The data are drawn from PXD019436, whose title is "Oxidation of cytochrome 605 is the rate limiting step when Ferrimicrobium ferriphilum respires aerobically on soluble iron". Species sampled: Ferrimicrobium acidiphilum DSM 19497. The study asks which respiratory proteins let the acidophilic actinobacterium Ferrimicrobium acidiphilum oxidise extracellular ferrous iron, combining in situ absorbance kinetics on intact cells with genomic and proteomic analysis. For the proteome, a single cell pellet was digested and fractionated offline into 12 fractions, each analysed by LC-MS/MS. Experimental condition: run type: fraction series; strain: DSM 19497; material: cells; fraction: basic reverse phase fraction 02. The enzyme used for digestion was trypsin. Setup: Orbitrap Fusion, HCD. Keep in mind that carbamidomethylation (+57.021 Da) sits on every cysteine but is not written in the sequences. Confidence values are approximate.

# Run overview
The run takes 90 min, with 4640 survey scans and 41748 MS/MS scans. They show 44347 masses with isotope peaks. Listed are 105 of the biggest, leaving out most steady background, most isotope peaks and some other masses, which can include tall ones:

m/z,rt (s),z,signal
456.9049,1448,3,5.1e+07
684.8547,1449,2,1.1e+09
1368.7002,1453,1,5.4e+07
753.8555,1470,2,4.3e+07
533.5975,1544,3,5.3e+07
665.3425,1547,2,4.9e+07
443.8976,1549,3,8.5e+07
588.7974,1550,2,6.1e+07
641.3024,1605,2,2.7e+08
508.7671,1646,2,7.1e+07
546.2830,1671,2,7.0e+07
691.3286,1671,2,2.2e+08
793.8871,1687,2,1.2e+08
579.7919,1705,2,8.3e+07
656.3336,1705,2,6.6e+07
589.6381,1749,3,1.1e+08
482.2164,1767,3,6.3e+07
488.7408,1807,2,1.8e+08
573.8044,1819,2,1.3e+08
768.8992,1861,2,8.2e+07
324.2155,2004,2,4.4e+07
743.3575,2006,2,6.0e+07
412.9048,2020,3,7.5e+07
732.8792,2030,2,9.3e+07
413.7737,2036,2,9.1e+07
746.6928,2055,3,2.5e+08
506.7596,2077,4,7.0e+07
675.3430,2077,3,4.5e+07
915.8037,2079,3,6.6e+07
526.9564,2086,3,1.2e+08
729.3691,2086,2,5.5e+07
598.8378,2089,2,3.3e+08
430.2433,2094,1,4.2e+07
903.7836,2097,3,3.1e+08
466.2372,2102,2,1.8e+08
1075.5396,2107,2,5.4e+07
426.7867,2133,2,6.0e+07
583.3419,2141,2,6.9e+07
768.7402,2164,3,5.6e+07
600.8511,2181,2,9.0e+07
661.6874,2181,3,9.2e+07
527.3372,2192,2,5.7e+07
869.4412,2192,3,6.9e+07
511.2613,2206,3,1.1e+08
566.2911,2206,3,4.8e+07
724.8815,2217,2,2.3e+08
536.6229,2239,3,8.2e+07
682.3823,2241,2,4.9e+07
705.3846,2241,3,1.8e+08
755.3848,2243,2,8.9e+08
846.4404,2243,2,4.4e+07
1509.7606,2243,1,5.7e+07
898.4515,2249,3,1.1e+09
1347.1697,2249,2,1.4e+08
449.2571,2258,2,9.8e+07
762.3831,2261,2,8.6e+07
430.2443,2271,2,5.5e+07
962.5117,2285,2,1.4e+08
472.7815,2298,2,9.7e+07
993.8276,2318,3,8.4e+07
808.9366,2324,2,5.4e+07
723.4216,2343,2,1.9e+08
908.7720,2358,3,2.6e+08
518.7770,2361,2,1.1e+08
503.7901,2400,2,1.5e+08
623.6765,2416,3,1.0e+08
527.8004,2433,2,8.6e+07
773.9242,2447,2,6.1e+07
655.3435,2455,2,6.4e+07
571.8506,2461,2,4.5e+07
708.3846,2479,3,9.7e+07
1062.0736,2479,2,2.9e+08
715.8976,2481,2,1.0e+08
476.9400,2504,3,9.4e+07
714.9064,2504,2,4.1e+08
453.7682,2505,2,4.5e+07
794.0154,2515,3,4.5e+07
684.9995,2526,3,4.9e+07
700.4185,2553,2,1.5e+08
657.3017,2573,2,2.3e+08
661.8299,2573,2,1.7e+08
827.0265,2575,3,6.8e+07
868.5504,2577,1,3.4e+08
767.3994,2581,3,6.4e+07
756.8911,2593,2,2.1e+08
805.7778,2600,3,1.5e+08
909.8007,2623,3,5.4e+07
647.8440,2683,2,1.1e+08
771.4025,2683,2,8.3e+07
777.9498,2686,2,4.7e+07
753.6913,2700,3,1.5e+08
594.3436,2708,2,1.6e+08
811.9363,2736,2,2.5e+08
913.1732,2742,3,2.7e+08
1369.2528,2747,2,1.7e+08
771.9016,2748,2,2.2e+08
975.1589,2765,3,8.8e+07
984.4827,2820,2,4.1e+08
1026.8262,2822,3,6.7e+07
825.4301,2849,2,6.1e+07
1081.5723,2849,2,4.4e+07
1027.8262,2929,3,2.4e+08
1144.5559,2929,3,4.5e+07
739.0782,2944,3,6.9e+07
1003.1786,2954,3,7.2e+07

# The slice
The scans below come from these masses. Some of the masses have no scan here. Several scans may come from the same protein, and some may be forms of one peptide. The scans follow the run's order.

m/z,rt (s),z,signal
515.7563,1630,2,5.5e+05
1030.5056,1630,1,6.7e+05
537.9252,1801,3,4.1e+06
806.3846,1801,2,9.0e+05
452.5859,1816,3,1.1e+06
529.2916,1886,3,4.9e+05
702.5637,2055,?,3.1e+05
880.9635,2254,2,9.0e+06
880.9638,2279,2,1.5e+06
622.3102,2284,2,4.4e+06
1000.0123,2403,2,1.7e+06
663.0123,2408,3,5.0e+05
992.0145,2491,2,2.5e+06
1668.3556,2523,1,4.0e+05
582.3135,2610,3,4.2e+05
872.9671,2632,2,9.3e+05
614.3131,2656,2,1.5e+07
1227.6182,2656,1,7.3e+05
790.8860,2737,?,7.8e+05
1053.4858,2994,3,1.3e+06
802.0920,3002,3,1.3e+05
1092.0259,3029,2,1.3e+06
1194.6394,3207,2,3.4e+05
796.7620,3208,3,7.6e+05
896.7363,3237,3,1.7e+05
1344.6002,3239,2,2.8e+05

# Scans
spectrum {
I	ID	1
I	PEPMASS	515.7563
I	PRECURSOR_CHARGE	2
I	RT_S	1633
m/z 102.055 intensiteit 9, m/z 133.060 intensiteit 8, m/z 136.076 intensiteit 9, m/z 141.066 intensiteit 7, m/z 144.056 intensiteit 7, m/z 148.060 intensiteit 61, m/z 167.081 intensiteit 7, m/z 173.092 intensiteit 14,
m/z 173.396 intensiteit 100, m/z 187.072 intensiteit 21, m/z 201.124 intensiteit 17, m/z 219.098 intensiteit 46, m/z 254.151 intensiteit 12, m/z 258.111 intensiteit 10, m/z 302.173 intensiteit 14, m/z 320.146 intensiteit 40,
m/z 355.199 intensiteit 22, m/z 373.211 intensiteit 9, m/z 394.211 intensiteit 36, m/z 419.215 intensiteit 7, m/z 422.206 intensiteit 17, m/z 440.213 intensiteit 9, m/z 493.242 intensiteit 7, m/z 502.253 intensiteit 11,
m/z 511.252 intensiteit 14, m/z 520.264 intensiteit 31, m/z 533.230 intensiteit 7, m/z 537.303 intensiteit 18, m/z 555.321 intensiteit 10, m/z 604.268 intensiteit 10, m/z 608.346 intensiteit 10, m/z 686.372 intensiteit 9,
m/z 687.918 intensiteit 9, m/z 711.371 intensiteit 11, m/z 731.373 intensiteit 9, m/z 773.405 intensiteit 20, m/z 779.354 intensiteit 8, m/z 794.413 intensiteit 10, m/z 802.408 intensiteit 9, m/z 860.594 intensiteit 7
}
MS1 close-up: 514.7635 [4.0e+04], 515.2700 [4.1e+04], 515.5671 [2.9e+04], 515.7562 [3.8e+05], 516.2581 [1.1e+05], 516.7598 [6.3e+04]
Best candidate: ADAPGVTVTAE
ID confidence: 0.99
Ions assigned:
- 102.055: imm(E)
- 148.060: y1
- 173.092: internal TA
- 187.072: b2
- 201.124: internal VT
- 219.098: y2
- 254.151: internal PGV
- 258.111: b3
- 302.173: internal TVT
- 320.146: y3
- 355.199: internal PGVT
- 373.211: internal TVTA
- 419.215: y4
- 493.242: b6-H2O
- 502.253: y5-H2O
- 511.252: b6
- 520.264: y5
- 711.371: b8
- 773.405: y8
- 794.413: b9-H2O

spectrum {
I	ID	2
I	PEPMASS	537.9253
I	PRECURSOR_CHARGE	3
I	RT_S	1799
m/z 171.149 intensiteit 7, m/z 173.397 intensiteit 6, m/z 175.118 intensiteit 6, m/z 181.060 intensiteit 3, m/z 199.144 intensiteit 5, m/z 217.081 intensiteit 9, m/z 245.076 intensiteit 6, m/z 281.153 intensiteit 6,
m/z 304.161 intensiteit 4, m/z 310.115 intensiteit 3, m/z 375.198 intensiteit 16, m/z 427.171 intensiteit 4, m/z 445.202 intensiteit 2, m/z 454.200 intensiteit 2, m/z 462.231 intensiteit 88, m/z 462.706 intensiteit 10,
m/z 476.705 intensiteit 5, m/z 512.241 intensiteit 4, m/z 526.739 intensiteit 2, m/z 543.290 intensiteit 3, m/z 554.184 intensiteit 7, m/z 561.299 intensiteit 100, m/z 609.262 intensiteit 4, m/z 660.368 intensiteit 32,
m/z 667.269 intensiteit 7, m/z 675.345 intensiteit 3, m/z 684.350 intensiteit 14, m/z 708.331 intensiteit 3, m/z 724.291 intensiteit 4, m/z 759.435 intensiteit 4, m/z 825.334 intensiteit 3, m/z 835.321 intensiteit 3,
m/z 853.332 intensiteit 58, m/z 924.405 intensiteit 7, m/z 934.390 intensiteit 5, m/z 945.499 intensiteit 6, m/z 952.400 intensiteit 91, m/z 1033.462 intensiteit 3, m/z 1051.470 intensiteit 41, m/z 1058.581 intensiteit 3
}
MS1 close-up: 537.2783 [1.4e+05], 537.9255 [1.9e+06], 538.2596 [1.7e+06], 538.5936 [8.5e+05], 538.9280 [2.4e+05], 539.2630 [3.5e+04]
Best candidate: DEDGHLGEVVVSAER
ID confidence: 0.99
Ions assigned:
- 171.149: internal VV-CO
- 175.118: y1
- 199.144: internal VV
- 217.081: a2
- 245.076: b2
- 281.153: y5++
- 304.161: y2
- 310.115: internal DGH
- 375.198: y3
- 427.171: b8++
- 445.202: y4-NH3
- 462.231: y4
- 476.705: b9++
- 543.290: y5-H2O
- 554.184: b5
- 561.299: y5
- 660.368: y6
- 667.269: b6
- 675.345: y13-H2O++
- 684.350: y13++
- 724.291: b7
- 759.435: y7
- 825.334: a8
- 835.321: b8-H2O
- 853.332: b8
- 924.405: a9
- 934.390: b9-H2O
- 945.499: y9
- 952.400: b9
- 1033.462: b10-H2O
- 1051.470: b10
- 1058.581: y10

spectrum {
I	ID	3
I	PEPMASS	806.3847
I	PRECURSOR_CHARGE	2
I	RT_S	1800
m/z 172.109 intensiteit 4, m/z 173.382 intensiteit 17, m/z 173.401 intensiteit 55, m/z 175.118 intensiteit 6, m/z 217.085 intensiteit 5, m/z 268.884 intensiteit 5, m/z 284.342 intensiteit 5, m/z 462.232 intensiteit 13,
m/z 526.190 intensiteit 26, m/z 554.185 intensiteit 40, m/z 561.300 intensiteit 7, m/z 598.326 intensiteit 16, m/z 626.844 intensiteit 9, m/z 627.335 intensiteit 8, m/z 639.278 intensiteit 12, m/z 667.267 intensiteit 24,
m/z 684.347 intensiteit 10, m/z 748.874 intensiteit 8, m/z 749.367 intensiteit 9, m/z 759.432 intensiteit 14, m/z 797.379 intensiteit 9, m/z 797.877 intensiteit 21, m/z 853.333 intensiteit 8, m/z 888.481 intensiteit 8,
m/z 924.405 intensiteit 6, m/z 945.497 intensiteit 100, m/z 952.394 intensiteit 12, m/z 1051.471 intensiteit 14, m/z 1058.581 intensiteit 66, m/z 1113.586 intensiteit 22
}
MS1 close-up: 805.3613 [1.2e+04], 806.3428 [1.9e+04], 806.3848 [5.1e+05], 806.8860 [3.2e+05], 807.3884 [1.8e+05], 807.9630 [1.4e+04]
The same neutral mass as scan 2, in a different charge state and at about the same time. Recurring here: scan 2's b10, y1, y4, y5, y7, y9, y10 and y13++.
Best candidate: DEDGHLGEVVVSAER
ID confidence: 0.99
Ions assigned:
- 175.118: y1
- 217.085: a2
- 462.232: y4
- 526.190: a5
- 554.185: b5
- 561.300: y5
- 598.326: y11++
- 626.844: y12++
- 639.278: a6
- 667.267: b6
- 684.347: y13++
- 748.874: y14++
- 759.432: y7
- 797.379: p-H2O++
- 797.877: p-NH3++
- 853.333: b8
- 888.481: y8
- 924.405: a9
- 945.497: y9
- 952.394: b9
- 1051.471: b10
- 1058.581: y10

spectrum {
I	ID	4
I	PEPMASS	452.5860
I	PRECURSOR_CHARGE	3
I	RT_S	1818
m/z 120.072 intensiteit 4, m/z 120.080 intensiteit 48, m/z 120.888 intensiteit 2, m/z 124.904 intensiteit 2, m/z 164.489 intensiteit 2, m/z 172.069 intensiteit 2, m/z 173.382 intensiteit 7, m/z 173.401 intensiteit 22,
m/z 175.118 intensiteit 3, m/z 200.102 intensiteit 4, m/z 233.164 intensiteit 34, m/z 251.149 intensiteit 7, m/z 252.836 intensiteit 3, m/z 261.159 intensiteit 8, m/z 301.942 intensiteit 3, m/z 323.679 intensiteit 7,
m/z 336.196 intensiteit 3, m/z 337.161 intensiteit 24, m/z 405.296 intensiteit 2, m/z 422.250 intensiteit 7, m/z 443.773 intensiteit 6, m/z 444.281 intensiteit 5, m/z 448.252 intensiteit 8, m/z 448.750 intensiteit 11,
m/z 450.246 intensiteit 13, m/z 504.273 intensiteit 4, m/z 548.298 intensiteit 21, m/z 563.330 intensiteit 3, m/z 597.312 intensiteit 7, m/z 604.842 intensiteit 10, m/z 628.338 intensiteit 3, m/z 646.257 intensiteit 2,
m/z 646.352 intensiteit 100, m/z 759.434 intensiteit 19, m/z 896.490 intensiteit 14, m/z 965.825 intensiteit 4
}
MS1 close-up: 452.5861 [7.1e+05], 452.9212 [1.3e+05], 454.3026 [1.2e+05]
Best candidate: FLAQHLPTSSVR
ID confidence: 0.99
Ions assigned:
- 120.080: imm(F)
- 175.118: y1
- 200.102: internal AQ
- 233.164: a2
- 251.149: internal HL
- 261.159: b2
- 323.679: y6++
- 337.161: internal AQH
- 448.252: y4
- 448.750: y8++
- 450.246: internal LAQH
- 548.298: y10++
- 597.312: b5
- 604.842: y11++
- 628.338: y6-H2O
- 646.352: y6
- 759.434: y7
- 896.490: y8

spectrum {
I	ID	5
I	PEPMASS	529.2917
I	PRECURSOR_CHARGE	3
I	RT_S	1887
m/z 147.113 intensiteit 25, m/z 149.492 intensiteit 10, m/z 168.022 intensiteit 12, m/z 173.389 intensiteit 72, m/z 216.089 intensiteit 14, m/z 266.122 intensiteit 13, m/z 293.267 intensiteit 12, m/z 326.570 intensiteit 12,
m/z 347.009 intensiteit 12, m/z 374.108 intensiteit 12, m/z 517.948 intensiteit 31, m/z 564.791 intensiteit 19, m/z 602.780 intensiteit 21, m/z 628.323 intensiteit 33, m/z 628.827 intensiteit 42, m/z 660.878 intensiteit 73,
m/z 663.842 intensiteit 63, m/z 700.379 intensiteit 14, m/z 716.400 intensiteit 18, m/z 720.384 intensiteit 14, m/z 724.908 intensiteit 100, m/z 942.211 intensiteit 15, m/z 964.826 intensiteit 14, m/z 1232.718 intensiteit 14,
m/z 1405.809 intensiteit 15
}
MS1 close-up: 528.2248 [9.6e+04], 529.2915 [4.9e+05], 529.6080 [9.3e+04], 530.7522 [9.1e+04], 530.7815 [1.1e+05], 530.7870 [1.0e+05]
Best candidate: HQFGRPIGSFQAIK
ID confidence: 0.90
Ions assigned:
- 147.113: y1
- 628.323: b11++
- 628.827: b11++ iso1
- 660.878: y12++
- 663.842: b12++
- 716.400: y13-NH3++
- 720.384: b13++
- 724.908: y13++

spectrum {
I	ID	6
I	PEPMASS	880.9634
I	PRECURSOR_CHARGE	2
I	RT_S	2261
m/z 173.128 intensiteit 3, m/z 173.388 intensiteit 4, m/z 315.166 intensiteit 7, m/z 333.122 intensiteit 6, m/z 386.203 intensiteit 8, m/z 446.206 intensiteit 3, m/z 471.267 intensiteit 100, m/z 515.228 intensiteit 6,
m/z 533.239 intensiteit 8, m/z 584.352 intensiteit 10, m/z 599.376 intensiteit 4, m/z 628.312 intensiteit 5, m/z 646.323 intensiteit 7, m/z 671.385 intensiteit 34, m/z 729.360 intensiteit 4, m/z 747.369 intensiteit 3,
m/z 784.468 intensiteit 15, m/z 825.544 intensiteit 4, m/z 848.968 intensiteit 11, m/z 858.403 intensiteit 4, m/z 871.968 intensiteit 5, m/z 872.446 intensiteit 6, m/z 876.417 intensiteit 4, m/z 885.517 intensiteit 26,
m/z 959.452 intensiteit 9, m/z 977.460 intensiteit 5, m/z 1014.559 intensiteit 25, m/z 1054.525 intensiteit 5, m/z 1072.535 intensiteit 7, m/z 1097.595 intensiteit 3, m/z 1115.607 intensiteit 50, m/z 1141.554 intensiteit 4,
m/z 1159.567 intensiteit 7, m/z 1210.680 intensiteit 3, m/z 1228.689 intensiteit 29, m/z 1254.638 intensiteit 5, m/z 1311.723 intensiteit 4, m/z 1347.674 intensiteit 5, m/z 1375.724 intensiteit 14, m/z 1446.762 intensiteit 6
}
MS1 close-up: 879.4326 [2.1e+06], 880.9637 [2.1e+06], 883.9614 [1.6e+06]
Best candidate: SINAM(+15.99)LTETISIPGAAR
ID confidence: 0.99
Ions assigned:
- 173.128: a2
- 315.166: b3
- 333.122: internal NAM(+15.99)
- 386.203: b4
- 446.206: internal INAM(+15.99)
- 471.267: y5
- 515.228: b5-H2O
- 533.239: b5
- 584.352: y6
- 628.312: b6-H2O
- 646.323: b6
- 671.385: y7
- 729.360: b7-H2O
- 747.369: b7
- 784.468: y8
- 848.968: p-CH4SO++
- 858.403: b8-H2O
- 872.446: p-NH3++
- 876.417: b8
- 885.517: y9
- 959.452: b9-H2O
- 977.460: b9
- 1014.559: y10
- 1072.535: b10-H2O
- 1097.595: y11-H2O
- 1115.607: y11
- 1159.567: b11-H2O
- 1210.680: y12-H2O
- 1228.689: y12
- 1311.723: y13-CH4SO
- 1375.724: y13
- 1446.762: y14

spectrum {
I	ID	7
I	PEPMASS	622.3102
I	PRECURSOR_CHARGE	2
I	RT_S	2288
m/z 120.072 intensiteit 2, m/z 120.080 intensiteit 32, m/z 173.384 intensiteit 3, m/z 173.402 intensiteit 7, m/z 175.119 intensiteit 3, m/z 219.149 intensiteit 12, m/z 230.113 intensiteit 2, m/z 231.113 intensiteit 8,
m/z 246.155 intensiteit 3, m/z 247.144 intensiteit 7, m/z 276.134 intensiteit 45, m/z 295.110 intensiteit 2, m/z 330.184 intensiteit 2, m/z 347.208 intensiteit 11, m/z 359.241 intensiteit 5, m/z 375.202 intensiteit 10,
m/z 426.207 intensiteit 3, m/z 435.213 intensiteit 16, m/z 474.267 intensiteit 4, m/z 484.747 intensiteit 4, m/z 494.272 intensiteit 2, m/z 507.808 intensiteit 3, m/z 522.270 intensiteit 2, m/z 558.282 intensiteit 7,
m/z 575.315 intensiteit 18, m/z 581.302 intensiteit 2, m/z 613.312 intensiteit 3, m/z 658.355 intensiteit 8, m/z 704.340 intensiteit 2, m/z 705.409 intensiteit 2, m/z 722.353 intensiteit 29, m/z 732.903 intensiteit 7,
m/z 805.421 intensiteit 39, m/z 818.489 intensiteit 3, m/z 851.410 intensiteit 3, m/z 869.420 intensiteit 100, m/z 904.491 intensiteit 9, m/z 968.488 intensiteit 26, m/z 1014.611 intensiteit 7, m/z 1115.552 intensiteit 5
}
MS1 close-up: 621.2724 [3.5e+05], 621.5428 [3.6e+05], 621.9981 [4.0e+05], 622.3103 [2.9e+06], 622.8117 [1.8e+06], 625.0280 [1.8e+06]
Best candidate: GAFVFM(+15.99)TDLAR
ID confidence: 0.99
Ions assigned:
- 120.080: imm(F)
- 175.119: y1
- 219.149: internal FV-CO
- 246.155: y2
- 247.144: internal FV
- 276.134: b3
- 295.110: internal FM(+15.99)
- 347.208: a4
- 359.241: y3
- 375.202: b4
- 426.207: y7-H2O++
- 435.213: y7++
- 474.267: y4
- 484.747: y8++
- 494.272: a5
- 522.270: b5
- 558.282: y9++
- 575.315: y5
- 658.355: y6-CH4SO
- 704.340: y6-H2O
- 722.353: y6
- 805.421: y7-CH4SO
- 851.410: y7-H2O
- 869.420: y7
- 904.491: y8-CH4SO
- 968.488: y8
- 1115.552: y9

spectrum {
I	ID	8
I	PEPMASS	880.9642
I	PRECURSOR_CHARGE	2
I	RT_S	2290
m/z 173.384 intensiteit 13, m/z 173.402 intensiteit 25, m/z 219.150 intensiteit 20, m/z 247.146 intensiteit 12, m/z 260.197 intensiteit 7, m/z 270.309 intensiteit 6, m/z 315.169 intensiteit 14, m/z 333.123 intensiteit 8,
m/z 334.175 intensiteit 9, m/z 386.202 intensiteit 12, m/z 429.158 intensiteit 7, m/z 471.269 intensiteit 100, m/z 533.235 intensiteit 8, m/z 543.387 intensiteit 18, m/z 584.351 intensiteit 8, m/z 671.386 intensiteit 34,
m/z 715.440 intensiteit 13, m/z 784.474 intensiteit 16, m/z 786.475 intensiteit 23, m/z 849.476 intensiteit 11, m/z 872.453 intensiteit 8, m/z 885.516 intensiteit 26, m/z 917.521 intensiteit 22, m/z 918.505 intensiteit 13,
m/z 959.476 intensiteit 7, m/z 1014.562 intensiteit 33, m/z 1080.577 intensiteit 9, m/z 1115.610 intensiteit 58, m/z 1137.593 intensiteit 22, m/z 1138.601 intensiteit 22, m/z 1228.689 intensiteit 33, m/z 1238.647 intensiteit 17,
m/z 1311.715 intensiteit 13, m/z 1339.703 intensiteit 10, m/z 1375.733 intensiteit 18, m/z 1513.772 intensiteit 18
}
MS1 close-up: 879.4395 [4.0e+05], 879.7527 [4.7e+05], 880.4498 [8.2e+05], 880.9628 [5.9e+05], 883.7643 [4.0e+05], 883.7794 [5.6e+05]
Same precursor as scan 6 and at about the same time. Recurring here: scan 6's y6, y7, y8, y9, y10, y11, y12 and y13.
Best candidate: SINAM(+15.99)LTETISIPGAAR
ID confidence: 0.99
Ions assigned:
- 315.169: b3
- 333.123: internal NAM(+15.99)
- 386.202: b4
- 471.269: y5
- 533.235: b5
- 584.351: y6
- 671.386: y7
- 784.474: y8
- 872.453: p-NH3++
- 885.516: y9
- 1014.562: y10
- 1115.610: y11
- 1228.689: y12
- 1375.733: y13

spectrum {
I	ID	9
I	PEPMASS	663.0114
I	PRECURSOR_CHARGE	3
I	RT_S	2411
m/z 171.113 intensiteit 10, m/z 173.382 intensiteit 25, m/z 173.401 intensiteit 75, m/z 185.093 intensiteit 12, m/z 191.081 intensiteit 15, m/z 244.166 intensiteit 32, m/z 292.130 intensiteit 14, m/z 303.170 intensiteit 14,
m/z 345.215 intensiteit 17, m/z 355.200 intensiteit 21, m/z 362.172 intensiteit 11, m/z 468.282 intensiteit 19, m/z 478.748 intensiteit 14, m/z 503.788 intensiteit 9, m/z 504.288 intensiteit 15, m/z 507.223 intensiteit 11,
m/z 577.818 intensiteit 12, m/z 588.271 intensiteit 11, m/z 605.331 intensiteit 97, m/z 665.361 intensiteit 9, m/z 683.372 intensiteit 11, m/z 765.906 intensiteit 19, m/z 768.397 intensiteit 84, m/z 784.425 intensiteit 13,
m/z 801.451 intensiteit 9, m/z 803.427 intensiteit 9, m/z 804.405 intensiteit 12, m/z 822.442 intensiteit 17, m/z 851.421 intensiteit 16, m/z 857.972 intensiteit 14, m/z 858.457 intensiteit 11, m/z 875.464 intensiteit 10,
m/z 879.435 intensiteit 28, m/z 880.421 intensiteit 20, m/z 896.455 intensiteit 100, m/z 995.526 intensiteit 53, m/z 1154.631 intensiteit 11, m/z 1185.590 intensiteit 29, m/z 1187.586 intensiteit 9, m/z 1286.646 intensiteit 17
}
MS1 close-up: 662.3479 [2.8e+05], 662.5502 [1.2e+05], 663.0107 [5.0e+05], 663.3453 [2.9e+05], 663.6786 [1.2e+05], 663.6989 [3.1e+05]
Best candidate: GLTTLSGATW(+3.99)VQYPYTPK
ID confidence: 0.90
Ions assigned:
- 171.113: b2
- 244.166: y2
- 292.130: internal TW(+3.99)
- 303.170: y5++
- 345.215: y3
- 355.200: b4-H2O
- 362.172: internal PYT
- 468.282: b5-H2O
- 605.331: y5
- 683.372: b8-H2O
- 768.397: y6
- 784.425: b9-H2O
- 879.435: y7-NH3
- 896.455: y7
- 995.526: y8
- 1185.590: y9
- 1286.646: y10

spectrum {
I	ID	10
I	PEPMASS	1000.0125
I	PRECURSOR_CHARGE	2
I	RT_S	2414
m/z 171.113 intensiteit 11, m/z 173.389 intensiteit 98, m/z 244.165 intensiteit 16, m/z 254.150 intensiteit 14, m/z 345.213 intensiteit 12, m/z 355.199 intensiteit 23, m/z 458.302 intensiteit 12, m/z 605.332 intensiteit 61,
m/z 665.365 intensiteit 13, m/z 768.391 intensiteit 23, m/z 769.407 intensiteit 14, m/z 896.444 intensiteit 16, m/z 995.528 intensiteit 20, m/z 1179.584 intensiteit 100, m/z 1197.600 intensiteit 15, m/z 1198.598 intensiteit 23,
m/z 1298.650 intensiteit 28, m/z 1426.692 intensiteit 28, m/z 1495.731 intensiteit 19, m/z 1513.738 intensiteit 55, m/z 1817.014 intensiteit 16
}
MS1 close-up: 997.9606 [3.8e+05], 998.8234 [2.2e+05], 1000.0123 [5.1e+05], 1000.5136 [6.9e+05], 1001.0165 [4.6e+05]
Against scan 9, this peptide measures about 12.00 Da heavier. Shared peaks include scan 9's b2, y2, y3, y5, y6, y7 and y8. Moved by the same mass: scan 9's y9 to 1197.600, y10 to 1298.650.
Best candidate: GLTTLSGATW(+15.99)VQYPYTPK
ID confidence: 0.90
Ions assigned:
- 171.113: b2
- 244.165: y2
- 254.150: b3-H2O
- 345.213: y3
- 355.199: b4-H2O
- 605.332: y5
- 768.391: y6
- 896.444: y7
- 995.528: y8
- 1179.584: y9-H2O
- 1197.600: y9
- 1298.650: y10
- 1426.692: y12
- 1495.731: y13-H2O
- 1513.738: y13

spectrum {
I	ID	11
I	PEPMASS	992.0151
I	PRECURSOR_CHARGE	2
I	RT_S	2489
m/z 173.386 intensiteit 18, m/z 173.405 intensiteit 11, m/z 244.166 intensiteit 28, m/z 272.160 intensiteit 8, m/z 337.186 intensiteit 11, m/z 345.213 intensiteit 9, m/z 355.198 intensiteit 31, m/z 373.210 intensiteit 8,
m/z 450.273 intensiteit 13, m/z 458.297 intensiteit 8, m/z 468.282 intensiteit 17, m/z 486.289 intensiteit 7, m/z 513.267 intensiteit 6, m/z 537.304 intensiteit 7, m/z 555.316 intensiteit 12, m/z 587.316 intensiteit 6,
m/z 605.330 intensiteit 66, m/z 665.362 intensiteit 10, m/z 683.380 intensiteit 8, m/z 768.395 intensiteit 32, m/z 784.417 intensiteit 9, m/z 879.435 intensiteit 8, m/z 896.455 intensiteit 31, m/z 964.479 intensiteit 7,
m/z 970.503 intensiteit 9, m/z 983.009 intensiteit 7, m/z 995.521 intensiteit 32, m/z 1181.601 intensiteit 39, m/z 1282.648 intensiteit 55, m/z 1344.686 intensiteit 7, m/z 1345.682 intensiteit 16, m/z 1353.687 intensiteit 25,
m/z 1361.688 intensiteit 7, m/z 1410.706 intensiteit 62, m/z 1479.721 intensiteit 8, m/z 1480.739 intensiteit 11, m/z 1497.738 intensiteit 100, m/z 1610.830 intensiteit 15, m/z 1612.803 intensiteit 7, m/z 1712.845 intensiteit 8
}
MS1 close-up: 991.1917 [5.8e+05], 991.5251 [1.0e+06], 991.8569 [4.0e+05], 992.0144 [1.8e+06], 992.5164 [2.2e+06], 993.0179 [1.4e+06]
Relative to scan 9, the neutral mass is about 4.00 Da lighter. Shared peaks include scan 9's y2, y3, y5, y6, y7 and y8. Shifted by that mass: scan 9's y9 to 1181.601, y10 to 1282.648.
Best candidate: GLTTLSGATWVQYPYTPK
ID confidence: 0.99
Ions assigned:
- 244.166: y2
- 272.160: b3
- 345.213: y3
- 355.198: b4-H2O
- 373.210: b4
- 458.297: a5
- 468.282: b5-H2O
- 486.289: b5
- 555.316: b6-H2O
- 587.316: y5-H2O
- 605.330: y5
- 683.380: b8-H2O
- 768.395: y6
- 784.417: b9-H2O
- 879.435: y7-NH3
- 896.455: y7
- 970.503: b10-H2O
- 983.009: p-H2O++
- 995.521: y8
- 1181.601: y9
- 1282.648: y10
- 1353.687: y11
- 1361.688: b13-NH3
- 1410.706: y12
- 1479.721: y13-H2O
- 1497.738: y13
- 1610.830: y14

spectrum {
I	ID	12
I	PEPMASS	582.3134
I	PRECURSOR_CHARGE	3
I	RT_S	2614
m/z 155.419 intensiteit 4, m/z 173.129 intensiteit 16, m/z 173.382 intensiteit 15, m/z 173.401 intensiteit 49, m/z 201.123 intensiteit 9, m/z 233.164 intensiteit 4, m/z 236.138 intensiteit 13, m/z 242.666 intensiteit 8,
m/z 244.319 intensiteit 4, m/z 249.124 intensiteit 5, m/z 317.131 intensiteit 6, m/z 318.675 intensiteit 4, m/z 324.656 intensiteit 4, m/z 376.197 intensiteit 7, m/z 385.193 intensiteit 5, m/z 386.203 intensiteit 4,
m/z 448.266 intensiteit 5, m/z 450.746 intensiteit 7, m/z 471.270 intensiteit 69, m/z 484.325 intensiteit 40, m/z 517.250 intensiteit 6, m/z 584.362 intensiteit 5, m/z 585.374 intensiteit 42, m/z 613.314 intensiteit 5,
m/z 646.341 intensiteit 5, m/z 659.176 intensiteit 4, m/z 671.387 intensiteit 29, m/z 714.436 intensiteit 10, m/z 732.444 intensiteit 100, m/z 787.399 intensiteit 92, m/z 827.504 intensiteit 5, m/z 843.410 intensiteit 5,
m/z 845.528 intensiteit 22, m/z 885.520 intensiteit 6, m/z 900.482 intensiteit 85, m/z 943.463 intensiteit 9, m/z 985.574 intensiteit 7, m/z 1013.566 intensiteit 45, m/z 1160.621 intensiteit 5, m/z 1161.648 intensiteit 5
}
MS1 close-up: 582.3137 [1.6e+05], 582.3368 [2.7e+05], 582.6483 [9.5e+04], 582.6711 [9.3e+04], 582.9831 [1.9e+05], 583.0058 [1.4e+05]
Against scan 6, this peptide measures about 15.99 Da lighter. The peaks in common include that scan's b4, y5, y6, y7 and y9. Moved by the same mass: that scan's b5 to 517.250.
Best candidate: SINAMLTETISIPGAAR
ID confidence: 0.90
Ions assigned:
- 173.129: a2
- 201.123: b2
- 236.138: y5++
- 317.131: internal NAM
- 386.203: b4
- 471.270: y5
- 517.250: b5
- 584.362: y6
- 671.387: y7
- 885.520: y9
- 943.463: b9-H2O

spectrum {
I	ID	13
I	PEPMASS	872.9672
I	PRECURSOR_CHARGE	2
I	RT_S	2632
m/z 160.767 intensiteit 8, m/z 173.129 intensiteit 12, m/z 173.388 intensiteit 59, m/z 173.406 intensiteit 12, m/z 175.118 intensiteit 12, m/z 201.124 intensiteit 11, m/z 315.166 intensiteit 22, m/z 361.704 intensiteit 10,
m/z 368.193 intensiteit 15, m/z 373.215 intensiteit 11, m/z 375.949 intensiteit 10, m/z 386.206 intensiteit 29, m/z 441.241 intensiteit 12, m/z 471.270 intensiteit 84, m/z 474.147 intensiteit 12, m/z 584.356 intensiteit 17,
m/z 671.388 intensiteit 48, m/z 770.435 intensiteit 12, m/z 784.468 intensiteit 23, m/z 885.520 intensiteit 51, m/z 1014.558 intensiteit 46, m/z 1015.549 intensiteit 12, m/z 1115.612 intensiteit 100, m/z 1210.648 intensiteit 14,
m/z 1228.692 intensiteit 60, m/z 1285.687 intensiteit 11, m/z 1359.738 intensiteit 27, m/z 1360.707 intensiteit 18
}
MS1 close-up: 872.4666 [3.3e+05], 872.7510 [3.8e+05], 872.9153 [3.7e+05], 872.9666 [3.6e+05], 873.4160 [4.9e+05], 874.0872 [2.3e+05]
The same neutral mass as scan 12, in a different charge state and at about the same time. Shared peaks include scan 12's b2, b4, y5, y6, y7 and y9.
Best candidate: SINAMLTETISIPGAAR
ID confidence: 0.99
Ions assigned:
- 173.129: a2
- 175.118: y1
- 201.124: b2
- 315.166: b3
- 368.193: b4-H2O
- 386.206: b4
- 471.270: y5
- 584.356: y6
- 671.388: y7
- 784.468: y8
- 885.520: y9
- 1014.558: y10
- 1115.612: y11
- 1228.692: y12
- 1359.738: y13

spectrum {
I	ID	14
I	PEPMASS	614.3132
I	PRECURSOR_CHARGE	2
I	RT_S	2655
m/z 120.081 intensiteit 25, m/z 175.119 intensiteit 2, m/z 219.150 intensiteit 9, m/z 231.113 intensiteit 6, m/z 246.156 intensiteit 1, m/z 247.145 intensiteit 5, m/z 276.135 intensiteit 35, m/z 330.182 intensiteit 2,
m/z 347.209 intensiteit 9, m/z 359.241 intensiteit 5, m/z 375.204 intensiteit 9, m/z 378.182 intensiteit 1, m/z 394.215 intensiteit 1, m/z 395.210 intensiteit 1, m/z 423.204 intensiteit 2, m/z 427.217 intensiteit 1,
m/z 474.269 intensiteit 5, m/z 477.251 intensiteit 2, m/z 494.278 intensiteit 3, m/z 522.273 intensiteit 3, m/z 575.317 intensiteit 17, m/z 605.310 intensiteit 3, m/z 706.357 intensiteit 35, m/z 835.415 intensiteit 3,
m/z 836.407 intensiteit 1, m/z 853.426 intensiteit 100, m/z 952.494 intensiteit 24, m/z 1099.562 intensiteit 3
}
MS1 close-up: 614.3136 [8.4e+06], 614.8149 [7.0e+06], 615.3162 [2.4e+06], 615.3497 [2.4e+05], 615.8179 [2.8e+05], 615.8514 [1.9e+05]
Against scan 7, this peptide measures about 15.99 Da lighter. The peaks in common include scan 7's b3, b4, b5, y1, y2, y3, y4 and y5. Moved by the same mass, divided by the ion's charge: scan 7's y6 to 706.357, y7 to 853.426, y7++ to 427.217, y8 to 952.494, y9 to 1099.562.
Best candidate: GAFVFMTDLAR
ID confidence: 0.99
Ions assigned:
- 120.081: imm(F)
- 175.119: y1
- 219.150: internal FV-CO
- 246.156: y2
- 247.145: internal FV
- 276.135: b3
- 347.209: a4
- 359.241: y3
- 375.204: b4
- 394.215: internal FVF
- 427.217: y7++
- 474.269: y4
- 494.278: a5
- 522.273: b5
- 575.317: y5
- 605.310: p-H2O++
- 706.357: y6
- 835.415: y7-H2O
- 836.407: y7-NH3
- 853.426: y7
- 952.494: y8
- 1099.562: y9

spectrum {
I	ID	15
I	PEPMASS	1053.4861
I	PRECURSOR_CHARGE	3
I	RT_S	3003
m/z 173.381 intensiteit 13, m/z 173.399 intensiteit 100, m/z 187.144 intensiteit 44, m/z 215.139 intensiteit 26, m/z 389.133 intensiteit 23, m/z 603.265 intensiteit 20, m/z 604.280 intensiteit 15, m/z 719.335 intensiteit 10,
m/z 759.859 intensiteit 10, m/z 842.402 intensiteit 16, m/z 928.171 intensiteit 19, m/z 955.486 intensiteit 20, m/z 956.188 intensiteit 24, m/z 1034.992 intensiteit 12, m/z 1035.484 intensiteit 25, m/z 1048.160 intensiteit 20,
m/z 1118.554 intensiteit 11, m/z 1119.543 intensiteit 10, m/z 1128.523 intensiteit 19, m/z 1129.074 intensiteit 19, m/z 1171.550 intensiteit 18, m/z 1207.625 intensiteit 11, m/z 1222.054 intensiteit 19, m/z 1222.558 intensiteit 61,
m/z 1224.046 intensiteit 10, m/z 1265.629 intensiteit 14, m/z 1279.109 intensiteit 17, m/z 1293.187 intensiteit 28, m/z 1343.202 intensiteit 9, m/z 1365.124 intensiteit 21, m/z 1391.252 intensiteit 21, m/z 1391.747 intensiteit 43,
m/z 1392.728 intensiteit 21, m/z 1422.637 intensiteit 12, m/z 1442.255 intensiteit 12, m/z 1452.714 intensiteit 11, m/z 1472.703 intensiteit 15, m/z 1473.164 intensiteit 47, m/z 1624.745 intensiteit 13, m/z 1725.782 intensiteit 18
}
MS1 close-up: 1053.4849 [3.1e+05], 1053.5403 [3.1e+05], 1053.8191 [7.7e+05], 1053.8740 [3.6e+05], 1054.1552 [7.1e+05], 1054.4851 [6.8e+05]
Best candidate: TITDGDITSWCALTGDWFYLHTDAEAAK
ID confidence: 0.90
Ions assigned:
- 187.144: a2
- 215.139: b2
- 389.133: internal TDGD
- 603.265: b6
- 842.402: y8
- 955.486: y9
- 1034.992: y18++
- 1118.554: y10
- 1171.550: y20++
- 1222.054: y21++
- 1265.629: y11

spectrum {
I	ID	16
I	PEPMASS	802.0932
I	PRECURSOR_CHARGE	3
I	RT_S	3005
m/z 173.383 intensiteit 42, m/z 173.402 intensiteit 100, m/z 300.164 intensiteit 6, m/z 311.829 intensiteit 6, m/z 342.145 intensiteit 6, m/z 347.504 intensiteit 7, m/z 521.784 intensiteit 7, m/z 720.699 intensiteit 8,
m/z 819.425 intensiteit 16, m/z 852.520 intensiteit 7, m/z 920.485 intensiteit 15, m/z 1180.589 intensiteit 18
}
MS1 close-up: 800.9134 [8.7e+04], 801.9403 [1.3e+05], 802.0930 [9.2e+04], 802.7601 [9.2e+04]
Best candidate: LLPSSQLIGESVM(+15.99)LTDLTLDSR
ID confidence: 0.60
Also possible: something unlisted, 0.40
Ions assigned:
- 819.425: y7
- 852.520: b8
- 920.485: y8
- 1180.589: y10

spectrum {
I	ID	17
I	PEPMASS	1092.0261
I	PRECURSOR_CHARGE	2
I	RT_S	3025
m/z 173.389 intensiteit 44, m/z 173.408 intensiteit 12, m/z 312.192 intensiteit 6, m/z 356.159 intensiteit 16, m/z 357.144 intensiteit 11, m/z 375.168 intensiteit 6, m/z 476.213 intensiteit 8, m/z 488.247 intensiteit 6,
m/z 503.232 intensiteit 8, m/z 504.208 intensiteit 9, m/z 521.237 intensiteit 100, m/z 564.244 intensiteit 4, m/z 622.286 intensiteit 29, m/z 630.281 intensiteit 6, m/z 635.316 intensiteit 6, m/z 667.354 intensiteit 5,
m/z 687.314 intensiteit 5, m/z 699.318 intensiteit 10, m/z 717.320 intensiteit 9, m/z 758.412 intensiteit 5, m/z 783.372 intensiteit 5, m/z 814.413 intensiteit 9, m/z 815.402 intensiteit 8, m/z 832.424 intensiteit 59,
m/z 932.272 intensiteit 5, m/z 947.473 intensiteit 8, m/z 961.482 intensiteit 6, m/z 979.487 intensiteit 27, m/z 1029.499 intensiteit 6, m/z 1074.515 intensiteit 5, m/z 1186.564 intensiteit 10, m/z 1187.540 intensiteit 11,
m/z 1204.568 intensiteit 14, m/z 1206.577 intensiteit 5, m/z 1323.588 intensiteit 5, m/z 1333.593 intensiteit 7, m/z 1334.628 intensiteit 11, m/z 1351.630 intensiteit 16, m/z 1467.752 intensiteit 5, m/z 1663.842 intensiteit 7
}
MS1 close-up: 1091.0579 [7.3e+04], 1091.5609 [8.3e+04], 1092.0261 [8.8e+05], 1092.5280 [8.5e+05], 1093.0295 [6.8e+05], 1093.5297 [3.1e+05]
Best candidate: unidentified

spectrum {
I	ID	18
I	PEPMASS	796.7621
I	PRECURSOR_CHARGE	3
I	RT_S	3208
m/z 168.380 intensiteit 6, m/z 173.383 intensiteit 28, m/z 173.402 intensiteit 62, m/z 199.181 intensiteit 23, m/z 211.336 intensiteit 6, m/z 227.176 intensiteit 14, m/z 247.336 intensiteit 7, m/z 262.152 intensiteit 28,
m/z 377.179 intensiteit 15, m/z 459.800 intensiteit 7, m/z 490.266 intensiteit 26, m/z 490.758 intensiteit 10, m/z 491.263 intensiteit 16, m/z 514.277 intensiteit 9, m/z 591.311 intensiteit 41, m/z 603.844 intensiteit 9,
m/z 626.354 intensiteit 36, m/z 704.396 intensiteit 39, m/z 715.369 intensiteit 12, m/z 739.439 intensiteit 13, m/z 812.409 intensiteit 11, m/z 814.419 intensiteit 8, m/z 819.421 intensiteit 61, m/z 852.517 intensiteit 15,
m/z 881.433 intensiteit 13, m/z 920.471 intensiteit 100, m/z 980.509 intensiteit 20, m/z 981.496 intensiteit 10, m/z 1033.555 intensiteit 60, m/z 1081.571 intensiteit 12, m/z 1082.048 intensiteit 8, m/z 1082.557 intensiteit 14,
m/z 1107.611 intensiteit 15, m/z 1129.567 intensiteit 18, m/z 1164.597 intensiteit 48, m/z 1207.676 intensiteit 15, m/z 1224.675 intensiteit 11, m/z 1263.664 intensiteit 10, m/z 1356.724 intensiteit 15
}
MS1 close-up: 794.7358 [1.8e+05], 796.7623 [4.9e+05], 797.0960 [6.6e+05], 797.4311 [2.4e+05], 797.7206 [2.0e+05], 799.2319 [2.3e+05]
Best candidate: LLPSSQLIGESVMLTDLTLDSR
ID confidence: 0.99
Ions assigned:
- 199.181: a2
- 227.176: b2
- 262.152: y2
- 377.179: y3
- 490.266: y4
- 591.311: y5
- 626.354: b6
- 704.396: y6
- 739.439: b7
- 819.421: y7
- 852.517: b8
- 920.471: y8
- 980.509: y18-H2O++
- 1033.555: y9
- 1107.611: b11-H2O
- 1164.597: y10
- 1263.664: y11

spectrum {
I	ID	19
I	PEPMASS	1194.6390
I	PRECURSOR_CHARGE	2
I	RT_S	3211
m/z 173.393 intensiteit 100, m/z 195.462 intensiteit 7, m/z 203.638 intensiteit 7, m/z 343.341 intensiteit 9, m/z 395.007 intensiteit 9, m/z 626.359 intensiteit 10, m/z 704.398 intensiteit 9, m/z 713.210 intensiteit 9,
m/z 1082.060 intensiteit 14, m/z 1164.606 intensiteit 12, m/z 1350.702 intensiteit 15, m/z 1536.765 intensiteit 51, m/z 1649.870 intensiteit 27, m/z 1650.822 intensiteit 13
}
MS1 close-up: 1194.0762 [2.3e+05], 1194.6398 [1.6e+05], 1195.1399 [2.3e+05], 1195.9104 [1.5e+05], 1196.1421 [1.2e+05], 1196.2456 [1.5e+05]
Same neutral mass as scan 18, in a different charge state and at about the same time. Recurring here: scan 18's b6, y6 and y10.
Best candidate: LLPSSQLIGESVMLTDLTLDSR
ID confidence: 0.90
Ions assigned:
- 626.359: b6
- 704.398: y6
- 1164.606: y10
- 1350.702: y12
- 1536.765: y14
- 1649.870: y15

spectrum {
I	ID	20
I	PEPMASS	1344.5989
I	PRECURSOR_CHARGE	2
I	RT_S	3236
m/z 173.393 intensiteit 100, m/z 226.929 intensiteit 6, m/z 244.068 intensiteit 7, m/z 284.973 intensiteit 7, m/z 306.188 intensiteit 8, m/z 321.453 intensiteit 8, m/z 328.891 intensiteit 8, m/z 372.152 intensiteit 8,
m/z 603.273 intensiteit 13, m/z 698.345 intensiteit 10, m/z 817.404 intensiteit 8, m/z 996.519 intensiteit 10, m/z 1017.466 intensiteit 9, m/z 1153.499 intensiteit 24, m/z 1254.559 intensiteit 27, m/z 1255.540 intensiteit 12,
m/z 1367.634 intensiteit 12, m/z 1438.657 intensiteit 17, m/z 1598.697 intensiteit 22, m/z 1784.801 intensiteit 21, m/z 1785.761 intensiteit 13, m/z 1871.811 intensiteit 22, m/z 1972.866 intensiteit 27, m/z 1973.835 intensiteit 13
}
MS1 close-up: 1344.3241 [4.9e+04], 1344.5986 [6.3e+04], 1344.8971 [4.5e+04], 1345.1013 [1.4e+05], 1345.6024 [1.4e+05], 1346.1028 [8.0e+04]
Best candidate: TITDGDITSWCALTGDWFYLHTD
ID confidence: 0.90
Ions assigned:
- 372.152: y3
- 603.273: b6
- 698.345: b7-H2O
- 817.404: b8
- 1153.499: y9
- 1254.559: y10
- 1367.634: y11
- 1438.657: y12
- 1598.697: y13
- 1784.801: y14
- 1871.811: y15
- 1972.866: y16

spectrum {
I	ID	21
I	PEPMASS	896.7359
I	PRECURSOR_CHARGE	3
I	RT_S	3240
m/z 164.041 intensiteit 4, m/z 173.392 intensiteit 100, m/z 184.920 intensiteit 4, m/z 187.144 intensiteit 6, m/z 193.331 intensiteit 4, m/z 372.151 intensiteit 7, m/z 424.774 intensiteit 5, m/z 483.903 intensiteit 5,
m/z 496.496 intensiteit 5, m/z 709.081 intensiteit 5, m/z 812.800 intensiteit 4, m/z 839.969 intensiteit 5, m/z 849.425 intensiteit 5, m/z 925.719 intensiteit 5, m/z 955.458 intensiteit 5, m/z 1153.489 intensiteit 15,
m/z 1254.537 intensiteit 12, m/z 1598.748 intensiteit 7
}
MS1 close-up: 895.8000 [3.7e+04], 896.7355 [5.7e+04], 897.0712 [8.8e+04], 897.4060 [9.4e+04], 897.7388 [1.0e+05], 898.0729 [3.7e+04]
Same neutral mass as scan 20, in a different charge state and at about the same time. Shared peaks include that scan's y3, y9 and y10.
Best candidate: TITDGDITSWCALTGDWFYLHTD
ID confidence: 0.60
Also possible: something unlisted, 0.40
Ions assigned:
- 187.144: a2
- 372.151: y3
- 1153.489: y9
- 1254.537: y10

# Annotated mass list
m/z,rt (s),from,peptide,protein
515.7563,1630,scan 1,ADAPGVTVTAE,acdA1
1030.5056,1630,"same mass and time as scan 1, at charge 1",ADAPGVTVTAE,acdA1
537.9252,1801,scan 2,DEDGHLGEVVVSAER,hpt
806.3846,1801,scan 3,DEDGHLGEVVVSAER,hpt
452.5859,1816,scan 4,FLAQHLPTSSVR,acdA1
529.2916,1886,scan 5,HQFGRPIGSFQAIK,acdA1
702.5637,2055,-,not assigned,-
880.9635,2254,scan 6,SINAM(+15.99)LTETISIPGAAR,Lipoprotein LprG (A0A0D8FUR9)
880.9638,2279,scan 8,SINAM(+15.99)LTETISIPGAAR,Lipoprotein LprG (A0A0D8FUR9)
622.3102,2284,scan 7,GAFVFM(+15.99)TDLAR,hpt
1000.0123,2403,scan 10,GLTTLSGATW(+15.99)VQYPYTPK,Lipoprotein LprG (A0A0D8FUR9)
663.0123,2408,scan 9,GLTTLSGATW(+3.99)VQYPYTPK,Lipoprotein LprG (A0A0D8FUR9)
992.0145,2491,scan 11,GLTTLSGATWVQYPYTPK,Lipoprotein LprG (A0A0D8FUR9)
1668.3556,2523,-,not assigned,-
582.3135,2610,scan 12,SINAMLTETISIPGAAR,Lipoprotein LprG (A0A0D8FUR9)
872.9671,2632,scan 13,SINAMLTETISIPGAAR,Lipoprotein LprG (A0A0D8FUR9)
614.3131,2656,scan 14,GAFVFMTDLAR,hpt
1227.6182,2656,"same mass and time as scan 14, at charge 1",GAFVFMTDLAR,hpt
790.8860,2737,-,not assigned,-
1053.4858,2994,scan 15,TITDGDITSWCALTGDWFYLHTDAEAAK,paaZ2
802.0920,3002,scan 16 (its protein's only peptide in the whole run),LLPSSQLIGESVM(+15.99)LTDLTLDSR (uncertain),"murE1, if the peptide is right (rests on one peptide)"
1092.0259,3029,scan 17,not assigned,-
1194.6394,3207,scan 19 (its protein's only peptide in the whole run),LLPSSQLIGESVMLTDLTLDSR,murE1 (rests on one peptide)
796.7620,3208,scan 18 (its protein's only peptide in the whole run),LLPSSQLIGESVMLTDLTLDSR,murE1 (rests on one peptide)
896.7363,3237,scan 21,TITDGDITSWCALTGDWFYLHTD (uncertain),"paaZ2, if the peptide is right"
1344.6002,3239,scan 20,TITDGDITSWCALTGDWFYLHTD,paaZ2

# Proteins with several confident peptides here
- Scans 1, 4 and 5: 3 peptides of Acyl-CoA dehydrogenase (acdA1, A0A0D8FY89). These scans cover residues 23-34, 184-194 and 260-273 of its 373 residues.
- Scans 2, 3, 7 and 14: 2 peptides of Hypoxanthine phosphoribosyltransferase (hpt, A0A0D8FUN1). These scans cover residues 5-19 and 48-58 of its 181 residues.
- Scans 6, 8, 9, 10, 11, 12 and 13: 2 peptides of Lipoprotein LprG (FEAC_11590, A0A0D8FUR9). These scans cover residues 89-105 and 128-145 of its 305 residues.
- Scans 15 and 20: 2 peptides of Bifunctional protein PaaZ (paaZ2, A0A0D8FV67). These scans cover residues 32-59 of its 161 residues. Scan 21 may belong here too.